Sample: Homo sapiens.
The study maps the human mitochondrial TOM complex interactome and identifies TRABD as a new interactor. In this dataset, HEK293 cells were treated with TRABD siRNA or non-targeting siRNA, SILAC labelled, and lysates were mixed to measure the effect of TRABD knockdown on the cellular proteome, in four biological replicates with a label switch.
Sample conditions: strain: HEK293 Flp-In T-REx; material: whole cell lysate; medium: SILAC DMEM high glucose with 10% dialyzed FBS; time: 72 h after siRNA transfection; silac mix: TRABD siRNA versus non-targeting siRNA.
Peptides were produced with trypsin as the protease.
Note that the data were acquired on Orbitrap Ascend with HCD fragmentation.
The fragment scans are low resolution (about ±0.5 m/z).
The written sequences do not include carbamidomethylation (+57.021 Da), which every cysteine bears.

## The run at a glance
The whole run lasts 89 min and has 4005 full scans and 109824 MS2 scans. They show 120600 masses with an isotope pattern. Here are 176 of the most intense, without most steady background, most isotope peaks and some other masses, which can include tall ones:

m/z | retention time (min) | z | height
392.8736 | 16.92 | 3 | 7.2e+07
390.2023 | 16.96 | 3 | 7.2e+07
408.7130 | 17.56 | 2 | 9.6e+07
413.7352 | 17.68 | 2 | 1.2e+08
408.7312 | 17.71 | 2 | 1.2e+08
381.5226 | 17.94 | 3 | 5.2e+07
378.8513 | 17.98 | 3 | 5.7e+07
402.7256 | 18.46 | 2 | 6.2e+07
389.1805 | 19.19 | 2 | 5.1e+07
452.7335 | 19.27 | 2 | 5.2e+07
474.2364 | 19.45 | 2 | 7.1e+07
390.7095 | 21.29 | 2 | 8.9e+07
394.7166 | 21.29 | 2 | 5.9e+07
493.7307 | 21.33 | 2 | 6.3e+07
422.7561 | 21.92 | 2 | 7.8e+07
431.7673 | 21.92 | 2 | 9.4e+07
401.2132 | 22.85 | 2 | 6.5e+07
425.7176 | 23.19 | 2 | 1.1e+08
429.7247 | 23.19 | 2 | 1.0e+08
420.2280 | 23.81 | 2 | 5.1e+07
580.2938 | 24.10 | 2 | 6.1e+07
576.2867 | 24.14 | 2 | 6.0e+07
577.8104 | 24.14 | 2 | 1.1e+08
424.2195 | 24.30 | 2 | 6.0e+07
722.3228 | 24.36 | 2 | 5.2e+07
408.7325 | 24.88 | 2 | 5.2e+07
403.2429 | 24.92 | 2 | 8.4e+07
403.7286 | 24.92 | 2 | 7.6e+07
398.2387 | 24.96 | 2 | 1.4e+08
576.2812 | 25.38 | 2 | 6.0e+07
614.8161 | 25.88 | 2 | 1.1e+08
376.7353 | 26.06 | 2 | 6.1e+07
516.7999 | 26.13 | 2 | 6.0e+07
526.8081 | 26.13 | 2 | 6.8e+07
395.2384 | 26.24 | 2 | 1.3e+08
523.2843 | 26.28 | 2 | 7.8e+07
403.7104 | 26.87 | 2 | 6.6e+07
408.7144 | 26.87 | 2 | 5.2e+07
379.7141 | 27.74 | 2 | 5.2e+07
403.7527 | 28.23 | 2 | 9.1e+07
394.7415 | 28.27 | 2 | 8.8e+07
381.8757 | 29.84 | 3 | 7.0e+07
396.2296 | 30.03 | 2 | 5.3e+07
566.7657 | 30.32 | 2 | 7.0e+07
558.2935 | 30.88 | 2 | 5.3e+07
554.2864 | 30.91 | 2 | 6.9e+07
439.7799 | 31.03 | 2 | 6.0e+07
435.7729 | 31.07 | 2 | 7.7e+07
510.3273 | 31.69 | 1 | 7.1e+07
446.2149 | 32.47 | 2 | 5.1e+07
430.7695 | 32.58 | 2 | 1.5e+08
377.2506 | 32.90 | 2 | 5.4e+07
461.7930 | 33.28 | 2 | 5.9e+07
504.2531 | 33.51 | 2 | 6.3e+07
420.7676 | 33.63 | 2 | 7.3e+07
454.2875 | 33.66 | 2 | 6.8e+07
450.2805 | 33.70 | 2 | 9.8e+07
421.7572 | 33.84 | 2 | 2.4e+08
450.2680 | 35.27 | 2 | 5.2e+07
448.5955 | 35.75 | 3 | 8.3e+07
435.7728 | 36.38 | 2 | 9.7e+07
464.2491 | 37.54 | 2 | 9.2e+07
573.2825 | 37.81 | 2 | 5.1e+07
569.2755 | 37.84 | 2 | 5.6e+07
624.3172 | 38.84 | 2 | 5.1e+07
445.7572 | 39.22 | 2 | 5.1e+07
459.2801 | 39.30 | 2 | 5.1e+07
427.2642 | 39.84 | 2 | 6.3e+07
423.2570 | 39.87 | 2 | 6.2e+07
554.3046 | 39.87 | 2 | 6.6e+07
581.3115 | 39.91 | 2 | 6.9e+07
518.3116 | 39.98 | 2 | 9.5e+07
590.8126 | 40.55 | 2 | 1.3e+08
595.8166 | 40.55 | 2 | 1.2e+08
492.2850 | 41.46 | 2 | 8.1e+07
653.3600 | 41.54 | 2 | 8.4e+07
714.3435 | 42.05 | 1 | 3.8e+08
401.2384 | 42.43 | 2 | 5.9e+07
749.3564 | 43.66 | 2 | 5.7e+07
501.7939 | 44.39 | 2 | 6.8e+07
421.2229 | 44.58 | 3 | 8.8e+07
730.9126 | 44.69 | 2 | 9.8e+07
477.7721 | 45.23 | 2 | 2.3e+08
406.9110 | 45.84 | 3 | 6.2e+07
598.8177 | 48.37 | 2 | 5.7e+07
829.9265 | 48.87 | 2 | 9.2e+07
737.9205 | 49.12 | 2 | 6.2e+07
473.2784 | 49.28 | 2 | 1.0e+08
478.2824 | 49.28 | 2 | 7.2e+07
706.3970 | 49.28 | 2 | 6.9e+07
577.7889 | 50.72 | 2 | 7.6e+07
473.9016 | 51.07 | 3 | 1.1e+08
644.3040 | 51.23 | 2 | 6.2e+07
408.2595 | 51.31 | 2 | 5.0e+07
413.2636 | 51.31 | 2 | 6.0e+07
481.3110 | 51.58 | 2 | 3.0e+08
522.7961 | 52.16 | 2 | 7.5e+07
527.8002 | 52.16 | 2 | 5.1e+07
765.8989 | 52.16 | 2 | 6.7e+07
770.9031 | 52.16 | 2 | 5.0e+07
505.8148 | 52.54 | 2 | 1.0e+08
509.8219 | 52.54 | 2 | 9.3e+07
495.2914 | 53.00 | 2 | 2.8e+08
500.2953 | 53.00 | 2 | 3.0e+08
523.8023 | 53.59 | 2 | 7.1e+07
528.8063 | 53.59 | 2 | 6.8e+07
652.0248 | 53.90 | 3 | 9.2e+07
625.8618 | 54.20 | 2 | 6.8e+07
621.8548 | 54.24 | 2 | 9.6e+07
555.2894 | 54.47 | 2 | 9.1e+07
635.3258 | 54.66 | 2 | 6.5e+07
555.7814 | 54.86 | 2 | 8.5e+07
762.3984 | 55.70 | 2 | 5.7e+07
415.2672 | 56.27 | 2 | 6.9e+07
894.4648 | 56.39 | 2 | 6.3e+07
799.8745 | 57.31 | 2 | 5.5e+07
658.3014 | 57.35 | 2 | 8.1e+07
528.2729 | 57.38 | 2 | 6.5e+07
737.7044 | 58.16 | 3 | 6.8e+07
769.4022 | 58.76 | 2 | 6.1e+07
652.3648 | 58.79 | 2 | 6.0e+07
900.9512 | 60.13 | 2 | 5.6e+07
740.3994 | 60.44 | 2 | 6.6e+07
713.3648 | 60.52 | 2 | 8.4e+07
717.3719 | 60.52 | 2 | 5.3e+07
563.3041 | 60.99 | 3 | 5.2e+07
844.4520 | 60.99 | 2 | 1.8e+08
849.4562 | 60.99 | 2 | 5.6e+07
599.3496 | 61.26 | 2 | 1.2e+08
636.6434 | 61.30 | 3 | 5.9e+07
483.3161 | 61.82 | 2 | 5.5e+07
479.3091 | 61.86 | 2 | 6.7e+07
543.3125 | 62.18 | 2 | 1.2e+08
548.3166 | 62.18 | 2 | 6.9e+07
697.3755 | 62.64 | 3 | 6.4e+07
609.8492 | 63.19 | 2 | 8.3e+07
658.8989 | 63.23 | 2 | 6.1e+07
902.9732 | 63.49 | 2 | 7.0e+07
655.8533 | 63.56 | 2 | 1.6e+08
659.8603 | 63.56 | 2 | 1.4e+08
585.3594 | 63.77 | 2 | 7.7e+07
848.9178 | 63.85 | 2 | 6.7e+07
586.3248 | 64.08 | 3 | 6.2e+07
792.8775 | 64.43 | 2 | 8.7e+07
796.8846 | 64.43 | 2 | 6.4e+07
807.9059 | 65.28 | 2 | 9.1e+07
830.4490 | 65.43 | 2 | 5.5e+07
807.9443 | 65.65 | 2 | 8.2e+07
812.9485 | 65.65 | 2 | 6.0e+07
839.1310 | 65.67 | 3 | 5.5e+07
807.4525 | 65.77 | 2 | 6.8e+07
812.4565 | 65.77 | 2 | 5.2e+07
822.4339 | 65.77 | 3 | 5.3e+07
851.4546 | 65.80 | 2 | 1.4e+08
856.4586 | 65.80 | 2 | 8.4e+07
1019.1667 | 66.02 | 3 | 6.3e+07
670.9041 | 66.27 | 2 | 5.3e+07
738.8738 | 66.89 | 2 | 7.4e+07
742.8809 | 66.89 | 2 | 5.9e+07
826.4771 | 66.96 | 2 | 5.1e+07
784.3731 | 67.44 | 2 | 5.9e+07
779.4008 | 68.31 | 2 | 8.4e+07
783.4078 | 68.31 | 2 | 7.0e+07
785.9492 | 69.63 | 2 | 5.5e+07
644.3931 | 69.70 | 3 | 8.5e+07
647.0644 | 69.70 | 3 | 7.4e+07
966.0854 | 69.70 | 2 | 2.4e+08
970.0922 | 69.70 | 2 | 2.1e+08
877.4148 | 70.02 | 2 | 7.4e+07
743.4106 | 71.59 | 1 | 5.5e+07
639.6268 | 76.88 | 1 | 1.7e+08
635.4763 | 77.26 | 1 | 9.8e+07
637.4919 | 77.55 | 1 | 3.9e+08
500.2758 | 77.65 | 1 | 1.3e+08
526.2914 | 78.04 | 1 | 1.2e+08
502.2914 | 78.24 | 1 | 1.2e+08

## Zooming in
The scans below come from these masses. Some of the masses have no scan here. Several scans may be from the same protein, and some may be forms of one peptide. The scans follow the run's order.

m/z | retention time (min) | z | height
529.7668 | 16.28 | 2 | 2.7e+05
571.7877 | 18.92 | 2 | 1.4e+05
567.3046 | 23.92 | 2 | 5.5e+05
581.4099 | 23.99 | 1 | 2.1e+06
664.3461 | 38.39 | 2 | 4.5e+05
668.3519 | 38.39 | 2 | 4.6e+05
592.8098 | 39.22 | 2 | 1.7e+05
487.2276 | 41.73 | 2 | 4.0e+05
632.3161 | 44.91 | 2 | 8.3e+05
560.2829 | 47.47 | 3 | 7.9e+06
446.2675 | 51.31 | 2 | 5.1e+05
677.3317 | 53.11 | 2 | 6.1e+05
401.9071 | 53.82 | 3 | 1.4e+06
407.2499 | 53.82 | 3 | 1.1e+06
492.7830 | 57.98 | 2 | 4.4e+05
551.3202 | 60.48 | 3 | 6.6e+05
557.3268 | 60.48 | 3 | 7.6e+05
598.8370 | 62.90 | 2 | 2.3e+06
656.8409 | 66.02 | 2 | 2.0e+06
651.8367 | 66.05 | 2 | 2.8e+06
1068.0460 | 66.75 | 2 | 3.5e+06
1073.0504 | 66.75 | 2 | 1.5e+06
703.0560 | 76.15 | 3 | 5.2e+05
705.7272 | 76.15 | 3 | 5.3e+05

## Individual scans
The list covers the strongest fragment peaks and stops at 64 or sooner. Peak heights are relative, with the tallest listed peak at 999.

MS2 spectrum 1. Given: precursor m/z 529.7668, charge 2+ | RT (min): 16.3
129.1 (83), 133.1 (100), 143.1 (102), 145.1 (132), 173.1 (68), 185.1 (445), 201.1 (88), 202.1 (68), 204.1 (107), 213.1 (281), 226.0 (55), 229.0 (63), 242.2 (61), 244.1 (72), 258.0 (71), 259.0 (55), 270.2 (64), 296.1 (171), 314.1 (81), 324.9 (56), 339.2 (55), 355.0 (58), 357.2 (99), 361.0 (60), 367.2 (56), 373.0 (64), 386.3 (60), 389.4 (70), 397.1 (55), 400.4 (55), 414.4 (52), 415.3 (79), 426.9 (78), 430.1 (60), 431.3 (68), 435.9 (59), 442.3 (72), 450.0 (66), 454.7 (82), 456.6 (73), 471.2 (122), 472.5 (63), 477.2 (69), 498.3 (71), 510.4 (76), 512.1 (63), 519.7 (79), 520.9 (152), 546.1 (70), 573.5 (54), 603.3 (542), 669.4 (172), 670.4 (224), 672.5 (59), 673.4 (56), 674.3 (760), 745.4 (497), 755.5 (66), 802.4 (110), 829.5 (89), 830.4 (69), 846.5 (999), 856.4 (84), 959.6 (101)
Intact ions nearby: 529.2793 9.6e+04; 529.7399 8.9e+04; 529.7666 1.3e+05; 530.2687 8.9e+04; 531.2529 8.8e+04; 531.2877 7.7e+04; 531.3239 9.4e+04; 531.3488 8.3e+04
Identified fragments: 546.1 y4, 603.3 y5 +G, 674.3 y6 +A, 745.4 y7 +A, 846.5 y8 +T, 959.6 y9 +L, 213.1 b2 +VL, 314.1 b3 +T, 829.5 y8-NH3, 471.2 y9-H2O++, 296.1 b3-H2O, 367.2 b4-H2O, 856.4 b9-H2O, 357.2 a4, 185.1 y1 or a2, 520.9 prec-H2O++
Top candidate: VLTAAGNSCR[+10.0083] (99%)
Protein: THO complex subunit 6 (THOC6, Q86W42)

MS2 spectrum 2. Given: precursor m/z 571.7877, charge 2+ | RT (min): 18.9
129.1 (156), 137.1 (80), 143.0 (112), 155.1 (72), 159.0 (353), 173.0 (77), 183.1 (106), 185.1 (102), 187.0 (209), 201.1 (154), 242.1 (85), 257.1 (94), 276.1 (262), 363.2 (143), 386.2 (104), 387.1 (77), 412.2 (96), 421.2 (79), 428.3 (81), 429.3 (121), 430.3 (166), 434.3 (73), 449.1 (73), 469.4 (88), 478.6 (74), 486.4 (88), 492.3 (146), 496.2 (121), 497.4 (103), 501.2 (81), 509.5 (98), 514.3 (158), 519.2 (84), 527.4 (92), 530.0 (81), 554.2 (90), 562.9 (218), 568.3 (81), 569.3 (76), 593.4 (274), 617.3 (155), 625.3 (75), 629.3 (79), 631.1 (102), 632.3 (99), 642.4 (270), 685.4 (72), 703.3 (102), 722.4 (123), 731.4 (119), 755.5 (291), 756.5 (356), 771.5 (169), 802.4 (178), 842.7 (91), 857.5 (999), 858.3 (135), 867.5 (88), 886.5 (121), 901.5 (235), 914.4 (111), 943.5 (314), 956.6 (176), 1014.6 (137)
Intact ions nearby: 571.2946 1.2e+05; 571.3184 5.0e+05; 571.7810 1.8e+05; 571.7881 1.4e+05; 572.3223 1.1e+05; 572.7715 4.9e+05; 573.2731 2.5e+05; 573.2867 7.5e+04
Identified fragments: 155.1 y1 +K[+8.0142], 242.1 y2 +S, 386.2 y4 +SG, 514.3 y5 +Q, 642.4 y6 +Q, 755.5 y7 +L, 886.5 y8 +M, 143.0 b2 +AA, 257.1 b3 +N, 501.2 b5 +ML, 629.3 b6 +Q, 901.5 b9 +QSG, 137.1 y1-H2O, 496.2 y5-H2O, 625.3 y6-NH3, 562.9 prec-H2O++
Top candidate: AANMLQQSGSK[+8.0142] (99%)
Protein: ATP-dependent DNA helicase Q1 (RECQL, P46063)

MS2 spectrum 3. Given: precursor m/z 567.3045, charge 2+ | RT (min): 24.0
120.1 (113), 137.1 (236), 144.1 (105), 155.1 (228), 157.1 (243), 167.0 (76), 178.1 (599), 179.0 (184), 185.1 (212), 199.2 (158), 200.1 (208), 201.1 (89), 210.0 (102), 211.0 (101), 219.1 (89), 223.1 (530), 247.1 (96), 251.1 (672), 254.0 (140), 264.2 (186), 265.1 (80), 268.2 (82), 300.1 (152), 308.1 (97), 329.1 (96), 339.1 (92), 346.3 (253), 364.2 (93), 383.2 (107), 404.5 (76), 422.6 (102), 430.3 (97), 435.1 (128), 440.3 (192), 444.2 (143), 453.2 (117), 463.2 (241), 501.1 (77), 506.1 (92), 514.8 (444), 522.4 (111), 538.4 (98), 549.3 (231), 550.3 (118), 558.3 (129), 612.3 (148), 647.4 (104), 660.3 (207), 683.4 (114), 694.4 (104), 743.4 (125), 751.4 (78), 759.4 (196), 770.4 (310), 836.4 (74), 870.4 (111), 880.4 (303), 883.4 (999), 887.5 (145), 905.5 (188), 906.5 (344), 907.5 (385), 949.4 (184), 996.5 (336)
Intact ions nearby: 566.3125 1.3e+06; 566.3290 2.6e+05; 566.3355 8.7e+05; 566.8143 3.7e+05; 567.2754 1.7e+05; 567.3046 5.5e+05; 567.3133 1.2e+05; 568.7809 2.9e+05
Identified fragments: 155.1 y1 +K[+8.0142], 254.0 y2 +V, 383.2 y3 +E, 440.3 y4 +G, 612.3 y6 +GD, 683.4 y7 +A, 770.4 y8 +S, 883.4 y9 +L, 996.5 y10 +L, 251.1 b2 +HL, 364.2 b3 +L, 522.4 b5 +SA, 694.4 b7 +GD, 751.4 b8 +G, 880.4 b9 +E, 137.1 y1-H2O, 346.3 b3-H2O, 223.1 a2, 558.3 prec-H2O++
Top candidate: HLLSAGDGEVK[+8.0142] (99%)
Protein: THO complex subunit 6 (THOC6, Q86W42)

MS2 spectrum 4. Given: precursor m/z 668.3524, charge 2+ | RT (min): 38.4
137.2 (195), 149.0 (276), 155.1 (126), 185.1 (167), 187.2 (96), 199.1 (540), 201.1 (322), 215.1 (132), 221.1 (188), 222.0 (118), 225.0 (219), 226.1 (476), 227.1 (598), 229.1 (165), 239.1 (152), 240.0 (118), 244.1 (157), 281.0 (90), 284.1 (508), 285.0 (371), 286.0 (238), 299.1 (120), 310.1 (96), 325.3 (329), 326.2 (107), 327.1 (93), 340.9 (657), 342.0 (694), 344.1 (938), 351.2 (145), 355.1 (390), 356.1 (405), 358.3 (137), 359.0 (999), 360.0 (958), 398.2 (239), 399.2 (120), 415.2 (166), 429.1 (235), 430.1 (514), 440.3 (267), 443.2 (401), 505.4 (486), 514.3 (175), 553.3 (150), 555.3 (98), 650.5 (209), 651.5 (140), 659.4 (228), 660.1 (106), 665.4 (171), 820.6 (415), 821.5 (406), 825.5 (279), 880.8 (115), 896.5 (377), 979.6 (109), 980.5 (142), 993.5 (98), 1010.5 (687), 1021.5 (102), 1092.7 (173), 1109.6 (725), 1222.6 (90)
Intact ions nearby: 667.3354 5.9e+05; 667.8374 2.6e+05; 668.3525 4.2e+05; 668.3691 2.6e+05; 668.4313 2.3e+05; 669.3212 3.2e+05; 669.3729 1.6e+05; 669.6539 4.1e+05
Identified fragments: 155.1 y1 +K[+8.0142], 351.2 y3 +PV, 505.4 y5 +PG, 665.4 y6 +C, 825.5 y7 +C, 896.5 y8 +A, 1010.5 y9 +N, 1109.6 y10 +V, 555.3 y10++, 1222.6 y11 +L, 227.1 b2 +IL, 440.3 b4 +VN, 137.2 y1-H2O, 993.5 y9-NH3, 199.1 a2, 659.4 prec-H2O++
Top candidate: ILVNACCPGPVK[+8.0142] (99%)
Protein: Carbonyl reductase [NADPH] 3 (CBR3, O75828)

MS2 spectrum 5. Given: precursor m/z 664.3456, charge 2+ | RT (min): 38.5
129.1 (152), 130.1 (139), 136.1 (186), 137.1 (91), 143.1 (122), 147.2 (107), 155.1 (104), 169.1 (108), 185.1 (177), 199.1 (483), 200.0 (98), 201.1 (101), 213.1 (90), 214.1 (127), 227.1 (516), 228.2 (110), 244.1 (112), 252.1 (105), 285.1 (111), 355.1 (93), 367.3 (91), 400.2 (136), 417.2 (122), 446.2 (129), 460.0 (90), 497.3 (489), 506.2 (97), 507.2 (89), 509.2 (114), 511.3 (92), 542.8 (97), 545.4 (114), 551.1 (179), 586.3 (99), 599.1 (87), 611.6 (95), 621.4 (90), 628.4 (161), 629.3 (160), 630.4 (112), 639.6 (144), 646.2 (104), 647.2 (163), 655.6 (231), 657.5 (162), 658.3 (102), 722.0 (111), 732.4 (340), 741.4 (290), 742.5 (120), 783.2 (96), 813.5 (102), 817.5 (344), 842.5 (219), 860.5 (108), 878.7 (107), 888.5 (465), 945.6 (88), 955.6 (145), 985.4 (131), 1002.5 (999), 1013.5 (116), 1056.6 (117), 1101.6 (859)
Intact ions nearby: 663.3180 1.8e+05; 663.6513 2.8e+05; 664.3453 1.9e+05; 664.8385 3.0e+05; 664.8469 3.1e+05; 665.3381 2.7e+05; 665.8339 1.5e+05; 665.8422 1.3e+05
Compared with scan 4, this peptide measures about 8.01 Da lighter. Recurring here: scan 4's b2. Moved by the same mass: scan 4's y1 to 147.2, y5 to 497.3, y6 to 657.5, y7 to 817.5, y8 to 888.5.
Identified fragments: 147.2 y1 +K, 400.2 y4 +GPV, 497.3 y5 +P, 657.5 y6 +C, 817.5 y7 +C, 888.5 y8 +A, 1002.5 y9 +N, 1101.6 y10 +V, 227.1 b2 +IL, 511.3 b5 +VNA, 985.4 b9, 129.1 y1-H2O, 199.1 a2, 655.6 prec-H2O++
Top candidate: ILVNACCPGPVK (99%)
Protein: Carbonyl reductase [NADPH] 3 (CBR3, O75828)

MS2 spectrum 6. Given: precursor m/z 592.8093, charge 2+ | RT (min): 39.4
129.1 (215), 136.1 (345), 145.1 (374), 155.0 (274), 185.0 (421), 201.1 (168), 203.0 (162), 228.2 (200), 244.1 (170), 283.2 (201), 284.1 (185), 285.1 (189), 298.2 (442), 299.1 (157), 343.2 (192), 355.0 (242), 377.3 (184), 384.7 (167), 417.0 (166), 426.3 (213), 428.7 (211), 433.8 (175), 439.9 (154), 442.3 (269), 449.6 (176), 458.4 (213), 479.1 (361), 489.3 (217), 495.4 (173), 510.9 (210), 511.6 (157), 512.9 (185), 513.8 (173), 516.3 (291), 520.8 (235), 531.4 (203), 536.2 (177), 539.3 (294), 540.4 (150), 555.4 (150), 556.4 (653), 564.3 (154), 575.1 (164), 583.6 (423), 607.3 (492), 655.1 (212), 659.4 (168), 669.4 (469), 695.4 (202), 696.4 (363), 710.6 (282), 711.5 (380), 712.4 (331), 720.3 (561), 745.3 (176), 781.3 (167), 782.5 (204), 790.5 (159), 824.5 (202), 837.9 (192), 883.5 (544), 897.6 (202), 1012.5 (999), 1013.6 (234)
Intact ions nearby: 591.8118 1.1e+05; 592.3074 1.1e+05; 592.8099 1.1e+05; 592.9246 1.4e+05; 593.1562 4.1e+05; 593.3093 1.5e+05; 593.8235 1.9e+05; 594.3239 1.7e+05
Identified fragments: 185.0 y1 +R[+10.0083], 343.2 y3 +TG, 442.3 y4 +V, 556.4 y5 +N, 669.4 y6 +I, 782.5 y7 +L, 897.6 y8 +D, 1012.5 y9 +D, 516.3 b5, 539.3 y5-NH3, 155.0 b2-H2O, 824.5 b8-H2O, 145.1 a2, 583.6 prec-H2O++, 1013.6 y9 13C
Top candidate: ATDDLINVTGR[+10.0083] (99%)
Protein: Lariat debranching enzyme (DBR1, Q9UK59)

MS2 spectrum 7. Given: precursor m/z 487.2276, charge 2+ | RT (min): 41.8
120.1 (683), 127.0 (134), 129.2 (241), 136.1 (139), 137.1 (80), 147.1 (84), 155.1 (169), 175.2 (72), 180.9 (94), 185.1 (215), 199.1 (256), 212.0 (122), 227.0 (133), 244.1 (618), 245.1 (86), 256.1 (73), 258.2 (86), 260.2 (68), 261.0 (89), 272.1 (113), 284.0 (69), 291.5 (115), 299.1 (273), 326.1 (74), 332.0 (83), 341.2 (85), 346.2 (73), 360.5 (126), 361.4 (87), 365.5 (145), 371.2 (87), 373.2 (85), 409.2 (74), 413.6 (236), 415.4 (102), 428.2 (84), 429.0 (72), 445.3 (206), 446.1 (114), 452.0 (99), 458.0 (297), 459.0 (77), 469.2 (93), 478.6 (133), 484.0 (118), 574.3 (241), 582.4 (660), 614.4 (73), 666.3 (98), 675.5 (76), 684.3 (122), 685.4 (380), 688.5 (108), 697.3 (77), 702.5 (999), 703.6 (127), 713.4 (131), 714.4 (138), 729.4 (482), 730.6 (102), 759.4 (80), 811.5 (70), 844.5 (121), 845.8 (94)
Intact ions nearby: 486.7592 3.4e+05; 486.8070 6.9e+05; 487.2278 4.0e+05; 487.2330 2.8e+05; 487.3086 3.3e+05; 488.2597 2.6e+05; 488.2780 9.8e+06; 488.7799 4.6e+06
Identified fragments: 155.1 y1 +K[+8.0142], 212.0 y2 +G, 299.1 y3 +S, 582.4 y5 +PW, 729.4 y6 +F, 844.5 y7 +D, 675.5 b5, 227.0 b2-H2O, 120.1 imm(F), 730.6 y6 13C
Top candidate: EDFPWSGK[+8.0142] (99%)
Protein: ATP-dependent DNA helicase Q1 (RECQL, P46063)

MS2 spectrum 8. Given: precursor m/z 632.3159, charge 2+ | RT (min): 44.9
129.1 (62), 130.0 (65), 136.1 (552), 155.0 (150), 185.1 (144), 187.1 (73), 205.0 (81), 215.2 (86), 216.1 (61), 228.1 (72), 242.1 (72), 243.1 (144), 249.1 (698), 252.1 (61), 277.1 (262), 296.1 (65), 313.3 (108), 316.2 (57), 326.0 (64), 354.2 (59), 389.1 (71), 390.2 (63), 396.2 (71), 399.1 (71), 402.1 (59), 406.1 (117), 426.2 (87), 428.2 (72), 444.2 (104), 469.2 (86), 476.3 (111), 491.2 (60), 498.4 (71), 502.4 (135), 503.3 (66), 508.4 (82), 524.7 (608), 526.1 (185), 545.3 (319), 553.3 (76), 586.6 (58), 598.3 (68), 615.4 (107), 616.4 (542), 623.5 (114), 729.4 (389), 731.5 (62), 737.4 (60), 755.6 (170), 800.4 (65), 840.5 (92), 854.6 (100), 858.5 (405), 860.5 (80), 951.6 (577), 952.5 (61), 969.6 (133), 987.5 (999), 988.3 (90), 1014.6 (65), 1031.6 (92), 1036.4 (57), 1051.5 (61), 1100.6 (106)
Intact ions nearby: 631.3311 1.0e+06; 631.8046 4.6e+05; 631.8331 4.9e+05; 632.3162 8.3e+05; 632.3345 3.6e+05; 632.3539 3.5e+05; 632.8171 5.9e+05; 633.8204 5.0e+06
Identified fragments: 185.1 y1 +R[+10.0083], 316.2 y2 +M, 444.2 y3 +Q, 545.3 y4 +T, 616.4 y5 +A, 729.4 y6 +I, 858.5 y7 +E, 987.5 y8 +E, 1100.6 y9 +L, 277.1 b2 +YL, 406.1 b3 +E, 426.2 y3-H2O, 598.3 y5-H2O, 969.6 y8-H2O, 249.1 a2, 623.5 prec-H2O++
Top candidate: YLEEIATQMR[+10.0083] (99%)
Protein: ATP-dependent 6-phosphofructokinase, platelet type (PFKP, Q01813)

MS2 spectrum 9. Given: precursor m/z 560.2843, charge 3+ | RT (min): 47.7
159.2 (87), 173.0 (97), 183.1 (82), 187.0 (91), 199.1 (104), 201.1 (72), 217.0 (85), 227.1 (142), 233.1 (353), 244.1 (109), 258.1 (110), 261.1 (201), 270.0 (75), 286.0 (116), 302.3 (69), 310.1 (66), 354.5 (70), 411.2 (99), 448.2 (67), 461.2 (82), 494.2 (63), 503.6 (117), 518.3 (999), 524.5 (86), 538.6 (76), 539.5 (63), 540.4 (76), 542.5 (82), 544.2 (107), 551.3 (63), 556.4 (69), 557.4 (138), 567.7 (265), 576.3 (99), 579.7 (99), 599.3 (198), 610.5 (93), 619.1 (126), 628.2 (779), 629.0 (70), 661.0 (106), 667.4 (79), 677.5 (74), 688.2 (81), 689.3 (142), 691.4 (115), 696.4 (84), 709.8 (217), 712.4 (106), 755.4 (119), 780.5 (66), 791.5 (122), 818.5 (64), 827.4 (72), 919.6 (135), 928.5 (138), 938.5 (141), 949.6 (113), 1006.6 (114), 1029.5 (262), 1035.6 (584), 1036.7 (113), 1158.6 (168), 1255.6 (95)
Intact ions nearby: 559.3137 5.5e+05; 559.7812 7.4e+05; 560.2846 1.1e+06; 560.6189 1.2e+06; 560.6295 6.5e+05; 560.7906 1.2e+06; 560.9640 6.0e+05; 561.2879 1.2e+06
Identified fragments: 411.2 y3 +ILR[+10.0083], 540.4 y4 +E, 677.5 y5 +H, 791.5 y6 +N, 938.5 y7 +F, 1035.6 y8 +P, 518.3 y8++, 567.7 y9++ +V, 661.0 y11++ +GE, 696.4 y12++ +A, 159.2 b2 +AS, 691.4 b13++, 270.0 b3-H2O, 1036.7 y8 13C
Top candidate: ASEAGEVPFNHEILR[+10.0083] (99%)
Protein: COP9 signalosome complex subunit 6 (COPS6, Q7L5N1)

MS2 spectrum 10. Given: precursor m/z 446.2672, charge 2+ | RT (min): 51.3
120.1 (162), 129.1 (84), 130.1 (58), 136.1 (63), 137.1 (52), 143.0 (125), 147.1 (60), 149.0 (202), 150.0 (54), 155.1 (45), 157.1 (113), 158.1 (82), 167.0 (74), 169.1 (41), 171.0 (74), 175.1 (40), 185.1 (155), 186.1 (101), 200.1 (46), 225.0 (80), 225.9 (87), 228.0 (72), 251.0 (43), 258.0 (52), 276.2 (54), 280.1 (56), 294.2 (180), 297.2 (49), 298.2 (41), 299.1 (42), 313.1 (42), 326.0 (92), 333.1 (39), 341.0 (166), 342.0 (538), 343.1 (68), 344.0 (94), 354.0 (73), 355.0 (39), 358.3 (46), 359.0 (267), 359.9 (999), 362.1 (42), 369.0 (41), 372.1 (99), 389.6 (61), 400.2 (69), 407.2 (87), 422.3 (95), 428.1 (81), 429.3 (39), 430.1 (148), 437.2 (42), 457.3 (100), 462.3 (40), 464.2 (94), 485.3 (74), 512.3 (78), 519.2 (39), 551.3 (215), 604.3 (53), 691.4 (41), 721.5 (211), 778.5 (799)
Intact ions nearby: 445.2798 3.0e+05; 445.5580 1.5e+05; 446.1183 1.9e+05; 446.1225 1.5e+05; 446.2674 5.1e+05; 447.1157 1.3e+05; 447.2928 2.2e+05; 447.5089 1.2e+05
Identified fragments: 147.1 y1 +K, 294.2 y2 +F, 407.2 y3 +I, 464.2 y4 +G, 551.3 y5 +S, 721.5 y7 +GI, 778.5 y8 +G, 171.0 b2 +IG, 228.0 b3 +G, 428.1 b5 +IS, 485.3 b6 +G, 129.1 y1-H2O, 143.0 a2, 200.1 a3, 457.3 a6, 120.1 imm(F)
Top candidate: IGGISGIFK (99%)
Protein: Lariat debranching enzyme (DBR1, Q9UK59)

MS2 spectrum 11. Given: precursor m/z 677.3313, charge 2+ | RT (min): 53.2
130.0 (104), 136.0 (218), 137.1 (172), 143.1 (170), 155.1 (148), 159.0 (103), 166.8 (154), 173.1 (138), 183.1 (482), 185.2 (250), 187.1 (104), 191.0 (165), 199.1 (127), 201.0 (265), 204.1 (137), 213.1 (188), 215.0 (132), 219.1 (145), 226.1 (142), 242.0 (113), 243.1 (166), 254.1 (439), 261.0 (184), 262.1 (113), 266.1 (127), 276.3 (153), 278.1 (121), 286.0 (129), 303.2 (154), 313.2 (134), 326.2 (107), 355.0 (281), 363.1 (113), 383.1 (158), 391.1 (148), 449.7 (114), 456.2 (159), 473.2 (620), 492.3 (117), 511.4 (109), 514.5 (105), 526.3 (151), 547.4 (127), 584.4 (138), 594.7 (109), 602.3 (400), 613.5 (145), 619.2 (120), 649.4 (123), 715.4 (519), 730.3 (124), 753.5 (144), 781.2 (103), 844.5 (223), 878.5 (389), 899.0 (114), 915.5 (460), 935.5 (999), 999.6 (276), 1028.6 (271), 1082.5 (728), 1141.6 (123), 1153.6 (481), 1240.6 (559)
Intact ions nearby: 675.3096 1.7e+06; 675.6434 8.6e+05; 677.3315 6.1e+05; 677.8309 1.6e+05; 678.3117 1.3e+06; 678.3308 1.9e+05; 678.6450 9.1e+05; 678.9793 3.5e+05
Identified fragments: 155.1 y1 +K[+8.0142], 226.1 y2 +A, 313.2 y3 +S, 473.2 y4 +C, 602.3 y5 +E, 715.4 y6 +L, 878.5 y7 +Y, 935.5 y8 +G, 1082.5 y9 +F, 1153.6 y10 +A, 1240.6 y11 +S, 201.0 b2 +IS, 456.2 y4-NH3, 183.1 b2-H2O, 254.1 b3-H2O, 173.1 a2, 136.0 imm(Y)
Top candidate: ISAFGYLECSAK[+8.0142] (99%)
Protein: Rho-related GTP-binding protein RhoC (RHOC, P08134)

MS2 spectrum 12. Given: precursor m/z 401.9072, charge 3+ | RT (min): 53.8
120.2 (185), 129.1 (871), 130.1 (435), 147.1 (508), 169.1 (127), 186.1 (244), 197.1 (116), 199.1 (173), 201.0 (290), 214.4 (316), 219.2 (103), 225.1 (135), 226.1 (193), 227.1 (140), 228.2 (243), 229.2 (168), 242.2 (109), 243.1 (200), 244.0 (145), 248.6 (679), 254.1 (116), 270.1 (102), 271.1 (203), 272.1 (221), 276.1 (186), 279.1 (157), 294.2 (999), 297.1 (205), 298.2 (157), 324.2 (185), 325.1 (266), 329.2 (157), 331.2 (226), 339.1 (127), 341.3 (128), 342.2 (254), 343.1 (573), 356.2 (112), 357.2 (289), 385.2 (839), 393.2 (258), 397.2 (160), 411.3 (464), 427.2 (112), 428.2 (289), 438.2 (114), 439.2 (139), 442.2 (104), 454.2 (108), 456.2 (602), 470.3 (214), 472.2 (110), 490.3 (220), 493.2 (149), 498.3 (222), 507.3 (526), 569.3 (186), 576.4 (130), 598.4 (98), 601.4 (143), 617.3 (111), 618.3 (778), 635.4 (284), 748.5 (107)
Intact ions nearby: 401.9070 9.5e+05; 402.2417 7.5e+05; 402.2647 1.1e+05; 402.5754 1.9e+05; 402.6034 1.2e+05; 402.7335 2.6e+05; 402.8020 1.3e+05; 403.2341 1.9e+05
Identified fragments: 147.1 y1 +K, 294.2 y2 +F, 393.2 y3 +V, 507.3 y4 +N, 635.4 y5 +Q, 748.5 y6 +L, 228.2 b2 +VK, 343.1 b3 +D, 456.2 b4 +I, 569.3 b5 +L, 129.1 y1-H2O, 490.3 y4-NH3, 325.1 b3-H2O
Top candidate: VKDILQNVFK (99%)
Protein: ATP-dependent DNA helicase Q1 (RECQL, P46063)

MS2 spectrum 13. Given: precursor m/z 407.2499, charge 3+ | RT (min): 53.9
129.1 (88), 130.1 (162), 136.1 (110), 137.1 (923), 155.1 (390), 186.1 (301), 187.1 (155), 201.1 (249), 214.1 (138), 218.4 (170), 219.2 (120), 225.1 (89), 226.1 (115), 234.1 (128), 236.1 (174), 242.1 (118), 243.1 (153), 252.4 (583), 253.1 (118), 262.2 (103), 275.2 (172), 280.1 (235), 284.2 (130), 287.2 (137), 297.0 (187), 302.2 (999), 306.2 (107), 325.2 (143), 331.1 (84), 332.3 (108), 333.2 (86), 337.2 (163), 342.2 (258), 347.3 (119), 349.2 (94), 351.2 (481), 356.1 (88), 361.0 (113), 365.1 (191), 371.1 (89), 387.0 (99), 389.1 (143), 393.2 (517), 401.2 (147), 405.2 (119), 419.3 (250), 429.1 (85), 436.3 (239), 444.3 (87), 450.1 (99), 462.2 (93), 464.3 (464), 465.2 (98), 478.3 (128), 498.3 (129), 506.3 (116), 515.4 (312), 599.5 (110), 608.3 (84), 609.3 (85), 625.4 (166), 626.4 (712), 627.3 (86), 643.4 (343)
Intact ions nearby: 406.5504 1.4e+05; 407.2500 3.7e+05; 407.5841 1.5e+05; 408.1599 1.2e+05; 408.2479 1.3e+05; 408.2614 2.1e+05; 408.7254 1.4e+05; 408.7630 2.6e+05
Identified fragments: 155.1 y1 +K[+8.0142], 302.2 y2 +F, 401.2 y3 +V, 515.4 y4 +N, 643.4 y5 +Q, 236.1 b2 +VK[+8.0142], 351.2 b3 +D, 464.3 b4 +I, 137.1 y1-H2O, 284.2 y2-H2O, 498.3 y4-NH3, 465.2 b4 13C
Top candidate: VK[+8.0142]DILQNVFK[+8.0142] (99%)
Protein: ATP-dependent DNA helicase Q1 (RECQL, P46063)

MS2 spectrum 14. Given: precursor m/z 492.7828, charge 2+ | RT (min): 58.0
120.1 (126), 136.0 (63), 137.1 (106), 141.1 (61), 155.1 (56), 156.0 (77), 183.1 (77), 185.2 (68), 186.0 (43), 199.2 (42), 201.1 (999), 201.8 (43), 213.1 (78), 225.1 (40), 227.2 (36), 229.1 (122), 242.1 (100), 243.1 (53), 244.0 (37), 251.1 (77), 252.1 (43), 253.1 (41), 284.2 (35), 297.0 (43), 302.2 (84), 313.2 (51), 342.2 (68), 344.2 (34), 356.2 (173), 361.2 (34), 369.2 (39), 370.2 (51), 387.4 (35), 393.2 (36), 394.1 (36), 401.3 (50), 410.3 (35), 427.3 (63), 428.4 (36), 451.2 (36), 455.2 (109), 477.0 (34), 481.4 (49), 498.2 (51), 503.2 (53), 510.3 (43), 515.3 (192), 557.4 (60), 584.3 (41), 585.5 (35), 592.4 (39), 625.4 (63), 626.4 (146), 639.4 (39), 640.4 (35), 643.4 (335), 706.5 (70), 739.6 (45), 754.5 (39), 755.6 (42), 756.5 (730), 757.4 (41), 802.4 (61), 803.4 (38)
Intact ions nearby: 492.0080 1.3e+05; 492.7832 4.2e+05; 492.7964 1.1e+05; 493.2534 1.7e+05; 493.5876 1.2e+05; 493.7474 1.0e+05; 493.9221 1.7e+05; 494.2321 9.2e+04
Compared with scan 13, the neutral mass is about 235.18 Da lighter. Recurring here: that scan's y1, y2, y3, y4 and y5. Shifted by that mass: that scan's b4 to 229.1 (b2 here).
Identified fragments: 155.1 y1 +K[+8.0142], 302.2 y2 +F, 401.3 y3 +V, 515.3 y4 +N, 643.4 y5 +Q, 756.5 y6 +L, 229.1 b2 +DI, 342.2 b3 +L, 584.3 b5 +QN, 137.1 y1-H2O, 284.2 y2-H2O, 626.4 y5-NH3, 201.1 a2, 120.1 imm(F), 757.4 y6 13C
Top candidate: DILQNVFK[+8.0142] (99%)
Protein: ATP-dependent DNA helicase Q1 (RECQL, P46063)

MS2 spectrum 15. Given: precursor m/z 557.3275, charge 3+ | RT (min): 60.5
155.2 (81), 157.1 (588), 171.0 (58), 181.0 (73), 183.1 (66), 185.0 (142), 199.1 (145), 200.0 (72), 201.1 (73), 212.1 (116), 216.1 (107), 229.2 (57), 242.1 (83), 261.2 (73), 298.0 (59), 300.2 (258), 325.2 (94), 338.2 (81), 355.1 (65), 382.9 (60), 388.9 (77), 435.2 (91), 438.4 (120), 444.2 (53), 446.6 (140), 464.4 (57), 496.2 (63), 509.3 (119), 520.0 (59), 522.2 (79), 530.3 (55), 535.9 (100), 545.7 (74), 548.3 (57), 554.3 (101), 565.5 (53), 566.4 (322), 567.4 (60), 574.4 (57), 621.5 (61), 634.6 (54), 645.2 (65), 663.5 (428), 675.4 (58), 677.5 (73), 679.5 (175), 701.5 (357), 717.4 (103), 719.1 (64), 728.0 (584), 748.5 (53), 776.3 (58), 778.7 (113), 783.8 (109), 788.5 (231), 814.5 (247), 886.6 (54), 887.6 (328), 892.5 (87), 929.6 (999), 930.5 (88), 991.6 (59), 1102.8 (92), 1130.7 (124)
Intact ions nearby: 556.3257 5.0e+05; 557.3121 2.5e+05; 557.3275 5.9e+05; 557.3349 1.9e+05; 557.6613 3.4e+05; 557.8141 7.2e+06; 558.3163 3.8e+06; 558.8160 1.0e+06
Identified fragments: 155.2 y1 +K[+8.0142], 212.1 y2 +G, 325.2 y3 +I, 438.4 y4 +L, 509.3 y5 +A, 566.4 y6 +G, 679.5 y7 +I, 1102.8 y11, 663.5 y13++ +GR[+10.0083], 728.0 y14++ +E, 216.1 b2 +SQ, 892.5 b8, 446.6 b8++, 991.6 b9 +V, 496.2 b9++, 548.3 y6-H2O, 199.1 b2-NH3, 567.4 y6 13C
Top candidate: SQEGR[+10.0083]PVQVIGALIGK[+8.0142] (99%)
Protein: COP9 signalosome complex subunit 6 (COPS6, Q7L5N1)

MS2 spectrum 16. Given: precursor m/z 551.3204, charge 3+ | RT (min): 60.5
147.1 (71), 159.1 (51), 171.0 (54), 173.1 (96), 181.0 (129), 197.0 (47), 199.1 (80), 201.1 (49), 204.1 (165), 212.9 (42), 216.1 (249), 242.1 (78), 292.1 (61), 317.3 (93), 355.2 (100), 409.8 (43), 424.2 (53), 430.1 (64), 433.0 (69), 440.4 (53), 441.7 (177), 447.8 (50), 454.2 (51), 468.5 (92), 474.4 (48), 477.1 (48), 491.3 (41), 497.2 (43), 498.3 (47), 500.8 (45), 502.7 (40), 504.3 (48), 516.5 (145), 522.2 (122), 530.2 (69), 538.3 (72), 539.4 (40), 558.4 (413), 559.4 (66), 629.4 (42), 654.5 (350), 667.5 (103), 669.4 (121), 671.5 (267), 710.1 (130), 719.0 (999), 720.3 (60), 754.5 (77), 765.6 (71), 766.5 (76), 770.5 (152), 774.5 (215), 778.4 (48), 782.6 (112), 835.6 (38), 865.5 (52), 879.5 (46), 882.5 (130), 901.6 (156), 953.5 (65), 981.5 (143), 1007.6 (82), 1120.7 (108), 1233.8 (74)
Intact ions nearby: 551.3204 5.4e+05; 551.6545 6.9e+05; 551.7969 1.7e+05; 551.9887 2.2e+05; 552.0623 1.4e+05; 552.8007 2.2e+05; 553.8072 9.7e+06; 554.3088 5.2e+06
Relative to scan 15, this peptide measures about 18.02 Da lighter. The peaks in common include that scan's b2. Shifted by that mass, divided by the ion's charge: scan 15's y13++ to 654.5, y14++ to 719.0.
Identified fragments: 147.1 y1 +K, 204.1 y2 +G, 317.3 y3 +I, 558.4 y6 +GAL, 671.5 y7 +I, 770.5 y8 +V, 654.5 y13++, 719.0 y14++ +E, 216.1 b2 +SQ, 173.1 b3++ +E, 754.5 b7, 882.5 b8 +Q, 441.7 b8++, 981.5 b9 +V, 491.3 b9++, 1233.8 y12-NH3, 710.1 y14-H2O++, 199.1 b2-NH3, 559.4 y6 13C
Top candidate: SQEGRPVQVIGALIGK (99%)
Protein: COP9 signalosome complex subunit 6 (COPS6, Q7L5N1)

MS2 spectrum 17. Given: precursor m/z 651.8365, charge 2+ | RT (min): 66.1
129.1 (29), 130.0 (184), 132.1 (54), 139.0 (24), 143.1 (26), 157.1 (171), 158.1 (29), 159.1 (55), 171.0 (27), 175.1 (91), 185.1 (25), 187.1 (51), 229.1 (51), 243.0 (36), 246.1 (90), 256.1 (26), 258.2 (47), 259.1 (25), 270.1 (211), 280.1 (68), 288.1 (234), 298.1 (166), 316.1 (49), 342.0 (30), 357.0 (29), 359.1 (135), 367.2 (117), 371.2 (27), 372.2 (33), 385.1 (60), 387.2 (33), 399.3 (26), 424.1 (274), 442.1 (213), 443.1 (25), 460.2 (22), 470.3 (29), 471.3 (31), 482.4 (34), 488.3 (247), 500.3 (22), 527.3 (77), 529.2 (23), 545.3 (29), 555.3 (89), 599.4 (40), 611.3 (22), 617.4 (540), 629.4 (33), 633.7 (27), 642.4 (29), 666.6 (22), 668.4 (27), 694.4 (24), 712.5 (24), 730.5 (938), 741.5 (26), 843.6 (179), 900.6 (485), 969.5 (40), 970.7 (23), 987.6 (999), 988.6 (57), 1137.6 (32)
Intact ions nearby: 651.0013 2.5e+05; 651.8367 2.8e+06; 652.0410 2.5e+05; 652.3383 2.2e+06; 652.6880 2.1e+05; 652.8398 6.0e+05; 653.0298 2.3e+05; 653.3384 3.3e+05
Identified fragments: 175.1 y1 +R, 246.1 y2 +A, 359.1 y3 +L, 488.3 y4 +E, 617.4 y5 +E, 730.5 y6 +L, 843.6 y7 +L, 900.6 y8 +G, 987.6 y9 +S, 316.1 b2 +EW, 460.2 b4 +SG, 157.1 y1-H2O, 229.1 y2-NH3, 470.3 y4-H2O, 471.3 y4-NH3, 599.4 y5-H2O, 712.5 y6-H2O, 969.5 y9-H2O, 298.1 b2-H2O, 385.1 b3-H2O, 555.3 b5-H2O, 668.4 b6-H2O, 288.1 a2, 545.3 a5, 442.1 b4-H2O or y8-H2O++, 159.1 imm(W), 988.6 y9 13C
Top candidate: EWSGLLEELAR (99%)
Protein: ATP-dependent 6-phosphofructokinase, platelet type (PFKP, Q01813)

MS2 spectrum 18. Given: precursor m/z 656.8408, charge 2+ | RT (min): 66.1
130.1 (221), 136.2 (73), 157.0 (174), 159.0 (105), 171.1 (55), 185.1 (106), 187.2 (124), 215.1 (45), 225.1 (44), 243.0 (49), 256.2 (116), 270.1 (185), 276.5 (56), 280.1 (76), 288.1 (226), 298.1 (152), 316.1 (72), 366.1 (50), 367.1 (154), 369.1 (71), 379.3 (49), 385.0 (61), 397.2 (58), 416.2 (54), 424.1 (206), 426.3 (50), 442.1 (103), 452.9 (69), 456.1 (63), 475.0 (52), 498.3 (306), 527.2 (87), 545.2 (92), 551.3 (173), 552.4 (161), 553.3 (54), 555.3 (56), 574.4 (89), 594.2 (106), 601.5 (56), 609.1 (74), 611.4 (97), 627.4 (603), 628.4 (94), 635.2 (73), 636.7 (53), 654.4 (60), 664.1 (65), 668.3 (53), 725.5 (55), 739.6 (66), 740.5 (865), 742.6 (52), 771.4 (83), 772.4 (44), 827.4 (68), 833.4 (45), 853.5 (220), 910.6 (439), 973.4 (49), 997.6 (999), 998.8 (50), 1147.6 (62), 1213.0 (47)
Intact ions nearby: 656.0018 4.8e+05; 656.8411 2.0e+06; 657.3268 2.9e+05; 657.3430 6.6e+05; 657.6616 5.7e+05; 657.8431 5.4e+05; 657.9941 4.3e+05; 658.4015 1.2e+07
Against scan 17, the neutral mass is about 10.01 Da heavier. Recurring here: scan 17's b2. Moved by the same mass: that scan's y1 to 185.1, y2 to 256.2, y4 to 498.3, y5 to 627.4, y6 to 740.5.
Identified fragments: 185.1 y1 +R[+10.0083], 256.2 y2 +A, 498.3 y4 +EL, 627.4 y5 +E, 740.5 y6 +L, 853.5 y7 +L, 910.6 y8 +G, 456.1 y8++, 997.6 y9 +S, 316.1 b2 +EW, 298.1 b2-H2O, 442.1 b4-H2O, 555.3 b5-H2O, 668.3 b6-H2O, 288.1 a2, 159.0 imm(W), 628.4 y5 13C
Top candidate: EWSGLLEELAR[+10.0083] (99%)
Protein: ATP-dependent 6-phosphofructokinase, platelet type (PFKP, Q01813)

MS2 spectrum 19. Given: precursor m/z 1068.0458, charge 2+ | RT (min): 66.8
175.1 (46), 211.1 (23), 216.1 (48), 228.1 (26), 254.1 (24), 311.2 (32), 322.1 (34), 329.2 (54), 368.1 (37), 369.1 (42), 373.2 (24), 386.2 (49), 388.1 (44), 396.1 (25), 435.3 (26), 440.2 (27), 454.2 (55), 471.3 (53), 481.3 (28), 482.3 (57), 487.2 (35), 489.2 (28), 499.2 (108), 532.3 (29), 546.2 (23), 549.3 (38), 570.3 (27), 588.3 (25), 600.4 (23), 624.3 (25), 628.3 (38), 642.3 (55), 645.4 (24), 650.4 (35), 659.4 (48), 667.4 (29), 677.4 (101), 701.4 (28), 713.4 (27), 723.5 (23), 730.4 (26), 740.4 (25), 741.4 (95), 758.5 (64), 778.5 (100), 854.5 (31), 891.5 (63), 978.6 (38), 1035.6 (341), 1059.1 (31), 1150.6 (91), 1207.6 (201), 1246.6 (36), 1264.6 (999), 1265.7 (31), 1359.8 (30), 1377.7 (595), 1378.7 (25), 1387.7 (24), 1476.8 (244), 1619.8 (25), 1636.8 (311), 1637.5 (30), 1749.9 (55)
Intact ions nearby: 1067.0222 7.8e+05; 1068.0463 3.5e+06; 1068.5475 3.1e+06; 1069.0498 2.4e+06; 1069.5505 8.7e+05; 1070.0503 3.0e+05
Identified fragments: 175.1 y1 +R, 322.1 y2 +F, 435.3 y3 +L, 549.3 y4 +N, 677.4 y6 +GA, 778.5 y7 +T, 891.5 y8 +L, 978.6 y9 +S, 1035.6 y10 +G, 1150.6 y11 +D, 1207.6 y12 +G, 1264.6 y13 +G, 1377.7 y14 +I, 1476.8 y15 +V, 1636.8 y16 +C, 1749.9 y17 +L, 386.2 b4, 499.2 b5 +L, 758.5 b7 +CV, 532.3 y4-NH3, 1246.6 y13-H2O, 1359.8 y14-H2O, 1619.8 y16-NH3, 254.1 b3-H2O, 369.1 b4-NH3, 481.3 b5-H2O, 482.3 b5-NH3, 642.3 b6-NH3, 740.4 b7-H2O, 741.4 b7-NH3, 854.5 b8-NH3, 471.3 a5, 730.4 a7, 1059.1 prec-H2O++, 1265.7 y13 13C, 1378.7 y14 13C
Top candidate: GITNLCVIGGDGSLTGANLFR (50%) / GITNLCVIGGDGSLTGANIFR (50%)
These differ only by I and L, which have the same mass.
Protein: ATP-dependent 6-phosphofructokinase, platelet type (PFKP, Q01813) (or a close relative)

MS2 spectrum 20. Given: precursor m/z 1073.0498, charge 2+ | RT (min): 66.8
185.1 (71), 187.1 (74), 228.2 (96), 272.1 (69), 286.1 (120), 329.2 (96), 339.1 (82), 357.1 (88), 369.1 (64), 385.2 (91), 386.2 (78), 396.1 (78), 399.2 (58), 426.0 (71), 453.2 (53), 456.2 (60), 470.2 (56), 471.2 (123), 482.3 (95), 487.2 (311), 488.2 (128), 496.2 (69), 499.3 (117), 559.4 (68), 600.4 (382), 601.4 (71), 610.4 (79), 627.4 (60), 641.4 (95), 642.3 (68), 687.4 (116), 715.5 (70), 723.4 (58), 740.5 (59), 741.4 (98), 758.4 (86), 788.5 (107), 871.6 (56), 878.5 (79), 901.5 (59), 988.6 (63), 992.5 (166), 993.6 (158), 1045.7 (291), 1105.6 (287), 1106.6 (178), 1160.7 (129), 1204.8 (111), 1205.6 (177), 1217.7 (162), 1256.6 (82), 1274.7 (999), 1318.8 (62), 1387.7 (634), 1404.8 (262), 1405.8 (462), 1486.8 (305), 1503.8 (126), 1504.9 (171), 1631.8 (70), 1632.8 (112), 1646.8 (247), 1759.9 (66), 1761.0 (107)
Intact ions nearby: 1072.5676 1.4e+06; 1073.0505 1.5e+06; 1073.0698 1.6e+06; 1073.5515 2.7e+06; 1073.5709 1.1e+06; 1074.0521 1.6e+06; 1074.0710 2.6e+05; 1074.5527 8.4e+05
Identified fragments: 185.1 y1 +R[+10.0083], 559.4 y4 +NLF, 687.4 y6 +GA, 788.5 y7 +T, 901.5 y8 +L, 988.6 y9 +S, 1045.7 y10 +G, 1160.7 y11 +D, 1217.7 y12 +G, 1274.7 y13 +G, 1387.7 y14 +I, 1486.8 y15 +V, 1646.8 y16 +C, 1759.9 y17 +L, 272.1 b3 +GIT, 499.3 b5 +NL, 758.4 b7 +CV, 600.4 y12-H2O++, 1256.6 y13-H2O, 369.1 b4-NH3, 482.3 b5-NH3, 641.4 b6-H2O, 740.5 b7-H2O, 741.4 b7-NH3, 471.2 a5
Top candidate: GITNLCVIGGDGSLTGANLFR[+10.0083] (65%) / GITNLCVIGGDGSLTGANIFR[+10.0083] (30%)
These differ only by I and L, which have the same mass.
Protein: ATP-dependent 6-phosphofructokinase, platelet type (PFKP, Q01813) (or a close relative)

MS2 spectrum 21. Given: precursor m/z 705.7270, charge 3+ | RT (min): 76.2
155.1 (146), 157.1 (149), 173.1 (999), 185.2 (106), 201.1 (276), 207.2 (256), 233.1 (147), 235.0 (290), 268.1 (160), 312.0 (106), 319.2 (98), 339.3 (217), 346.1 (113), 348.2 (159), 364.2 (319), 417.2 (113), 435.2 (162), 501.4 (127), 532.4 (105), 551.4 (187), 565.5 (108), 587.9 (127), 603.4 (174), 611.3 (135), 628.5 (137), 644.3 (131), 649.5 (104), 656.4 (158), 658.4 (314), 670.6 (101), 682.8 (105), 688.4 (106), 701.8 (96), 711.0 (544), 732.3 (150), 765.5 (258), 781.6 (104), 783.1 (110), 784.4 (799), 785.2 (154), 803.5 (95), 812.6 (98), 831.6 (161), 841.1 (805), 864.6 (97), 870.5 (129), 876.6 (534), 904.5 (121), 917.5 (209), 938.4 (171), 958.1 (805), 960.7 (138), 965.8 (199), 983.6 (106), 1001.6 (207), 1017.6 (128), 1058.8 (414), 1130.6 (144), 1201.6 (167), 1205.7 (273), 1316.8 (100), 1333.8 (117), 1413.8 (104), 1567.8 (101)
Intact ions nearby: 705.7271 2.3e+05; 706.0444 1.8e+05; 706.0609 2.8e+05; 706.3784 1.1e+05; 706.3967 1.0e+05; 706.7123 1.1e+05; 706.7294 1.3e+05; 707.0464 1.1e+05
Identified fragments: 155.1 y1 +K[+8.0142], 268.1 y2 +L, 339.3 y3 +A, 551.4 y5 +IV, 765.5 y7 +VD, 864.6 y8 +V, 1001.6 y9 +H, 501.4 y9++, 1058.8 y10 +G, 1205.7 y11 +F, 603.4 y11++, 1333.8 y12 +Q, 711.0 y13++ +S, 1567.8 y14 +F, 784.4 y14++, 841.1 y15++ +L, 876.6 y16++ +A, 958.1 y17++ +Y, 201.1 b2 +SL, 364.2 b3 +Y, 435.2 b4 +A, 783.1 b14++, 1316.8 y12-NH3, 658.4 y12-H2O++, 417.2 b4-H2O, 173.1 a2
Top candidate: SLYALFSQFGHVVDIVALK[+8.0142] (99%)
Protein: U2 small nuclear ribonucleoprotein B'' (SNRPB2, P08579)

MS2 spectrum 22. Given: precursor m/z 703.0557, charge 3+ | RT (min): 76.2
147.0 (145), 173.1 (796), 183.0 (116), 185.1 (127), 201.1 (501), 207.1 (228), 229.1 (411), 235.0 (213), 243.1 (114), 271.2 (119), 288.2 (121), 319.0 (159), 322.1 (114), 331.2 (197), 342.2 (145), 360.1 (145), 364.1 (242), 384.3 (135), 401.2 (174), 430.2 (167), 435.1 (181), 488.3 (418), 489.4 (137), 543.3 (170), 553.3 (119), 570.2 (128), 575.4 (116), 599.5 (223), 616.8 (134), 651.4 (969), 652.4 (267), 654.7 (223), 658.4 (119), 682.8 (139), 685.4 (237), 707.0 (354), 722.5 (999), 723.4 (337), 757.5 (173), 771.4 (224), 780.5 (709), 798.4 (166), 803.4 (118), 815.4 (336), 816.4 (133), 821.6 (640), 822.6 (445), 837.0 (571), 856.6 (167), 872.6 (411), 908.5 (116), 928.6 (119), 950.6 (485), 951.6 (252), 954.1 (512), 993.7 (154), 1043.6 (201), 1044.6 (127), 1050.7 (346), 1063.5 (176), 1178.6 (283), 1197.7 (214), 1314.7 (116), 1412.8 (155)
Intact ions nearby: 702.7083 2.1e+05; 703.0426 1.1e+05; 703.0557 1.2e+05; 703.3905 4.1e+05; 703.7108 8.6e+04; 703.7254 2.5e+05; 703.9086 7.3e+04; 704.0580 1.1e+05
Against scan 21, the neutral mass is about 8.01 Da lighter. The peaks in common include scan 21's b2, b3 and b4. Shifted by that mass: scan 21's y1 to 147.0, y3 to 331.2, y5 to 543.3, y7 to 757.5, y8 to 856.6.
Identified fragments: 147.0 y1 +K, 331.2 y3 +AL, 430.2 y4 +V, 543.3 y5 +I, 658.4 y6 +D, 757.5 y7 +V, 856.6 y8 +V, 993.7 y9 +H, 1050.7 y10 +G, 1197.7 y11 +F, 599.5 y11++, 1412.8 y13 +SQ, 707.0 y13++, 780.5 y14++ +F, 837.0 y15++ +L, 872.6 y16++ +A, 954.1 y17++ +Y, 201.1 b2 +SL, 364.1 b3 +Y, 435.1 b4 +A, 243.1 y2-NH3, 771.4 y14-H2O++, 173.1 a2
Top candidate: SLYALFSQFGHVVDIVALK (99%)
Protein: U2 small nuclear ribonucleoprotein B'' (SNRPB2, P08579)

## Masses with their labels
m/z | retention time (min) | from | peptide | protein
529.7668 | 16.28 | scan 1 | VLTAAGNSCR[+10.0083] | THOC6
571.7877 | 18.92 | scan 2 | AANMLQQSGSK[+8.0142] | RECQL
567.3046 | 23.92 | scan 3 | HLLSAGDGEVK[+8.0142] | THOC6
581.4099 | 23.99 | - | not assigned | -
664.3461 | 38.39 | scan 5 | ILVNACCPGPVK | CBR3
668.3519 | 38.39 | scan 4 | ILVNACCPGPVK[+8.0142] | CBR3
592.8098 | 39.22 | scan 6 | ATDDLINVTGR[+10.0083] | DBR1
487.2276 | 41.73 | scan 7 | EDFPWSGK[+8.0142] | RECQL
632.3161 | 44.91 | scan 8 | YLEEIATQMR[+10.0083] | PFKP
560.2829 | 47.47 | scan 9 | ASEAGEVPFNHEILR[+10.0083] | COPS6
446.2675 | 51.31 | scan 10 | IGGISGIFK | DBR1
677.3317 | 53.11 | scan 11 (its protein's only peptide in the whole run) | ISAFGYLECSAK[+8.0142] | RHOC (rests on one peptide)
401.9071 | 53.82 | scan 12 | VKDILQNVFK | RECQL
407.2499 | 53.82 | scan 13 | VK[+8.0142]DILQNVFK[+8.0142] | RECQL
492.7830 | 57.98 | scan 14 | DILQNVFK[+8.0142] | RECQL
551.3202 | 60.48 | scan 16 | SQEGRPVQVIGALIGK | COPS6
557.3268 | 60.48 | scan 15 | SQEGR[+10.0083]PVQVIGALIGK[+8.0142] | COPS6
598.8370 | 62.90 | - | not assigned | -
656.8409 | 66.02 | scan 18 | EWSGLLEELAR[+10.0083] | PFKP
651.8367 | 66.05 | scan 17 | EWSGLLEELAR | PFKP
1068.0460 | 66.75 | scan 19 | GITNLCVIGGDGSLTGANLFR (I or L uncertain) | PFKP (or a close relative)
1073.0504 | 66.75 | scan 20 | GITNLCVIGGDGSLTGANLFR[+10.0083] (I or L uncertain) | PFKP (or a close relative)
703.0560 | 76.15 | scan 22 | SLYALFSQFGHVVDIVALK | SNRPB2
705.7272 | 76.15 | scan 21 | SLYALFSQFGHVVDIVALK[+8.0142] | SNRPB2

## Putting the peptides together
- Scans 1 and 3: 2 peptides of THO complex subunit 6 (THOC6, Q86W42). These scans cover residues 88-98 and 316-325 of its 341 residues.
- Scans 2, 7, 12, 13 and 14: 4 peptides of ATP-dependent DNA helicase Q1 (RECQL, P46063). These scans cover residues 71-88 and 627-637 of its 649 residues.
- Scans 6 and 10: 2 peptides of Lariat debranching enzyme (DBR1, Q9UK59). These scans cover residues 120-128 and 291-301 of its 544 residues.
- Scans 8, 17, 18, 19 and 20: 3 peptides of ATP-dependent 6-phosphofructokinase, platelet type (PFKP, Q01813). These scans cover residues 118-138, 140-150 and 487-496 of its 784 residues. 1 of the peptides could also come from a close relative.
- Scans 9, 15 and 16: 2 peptides of COP9 signalosome complex subunit 6 (COPS6, Q7L5N1). These scans cover residues 60-75 and 244-258 of its 327 residues.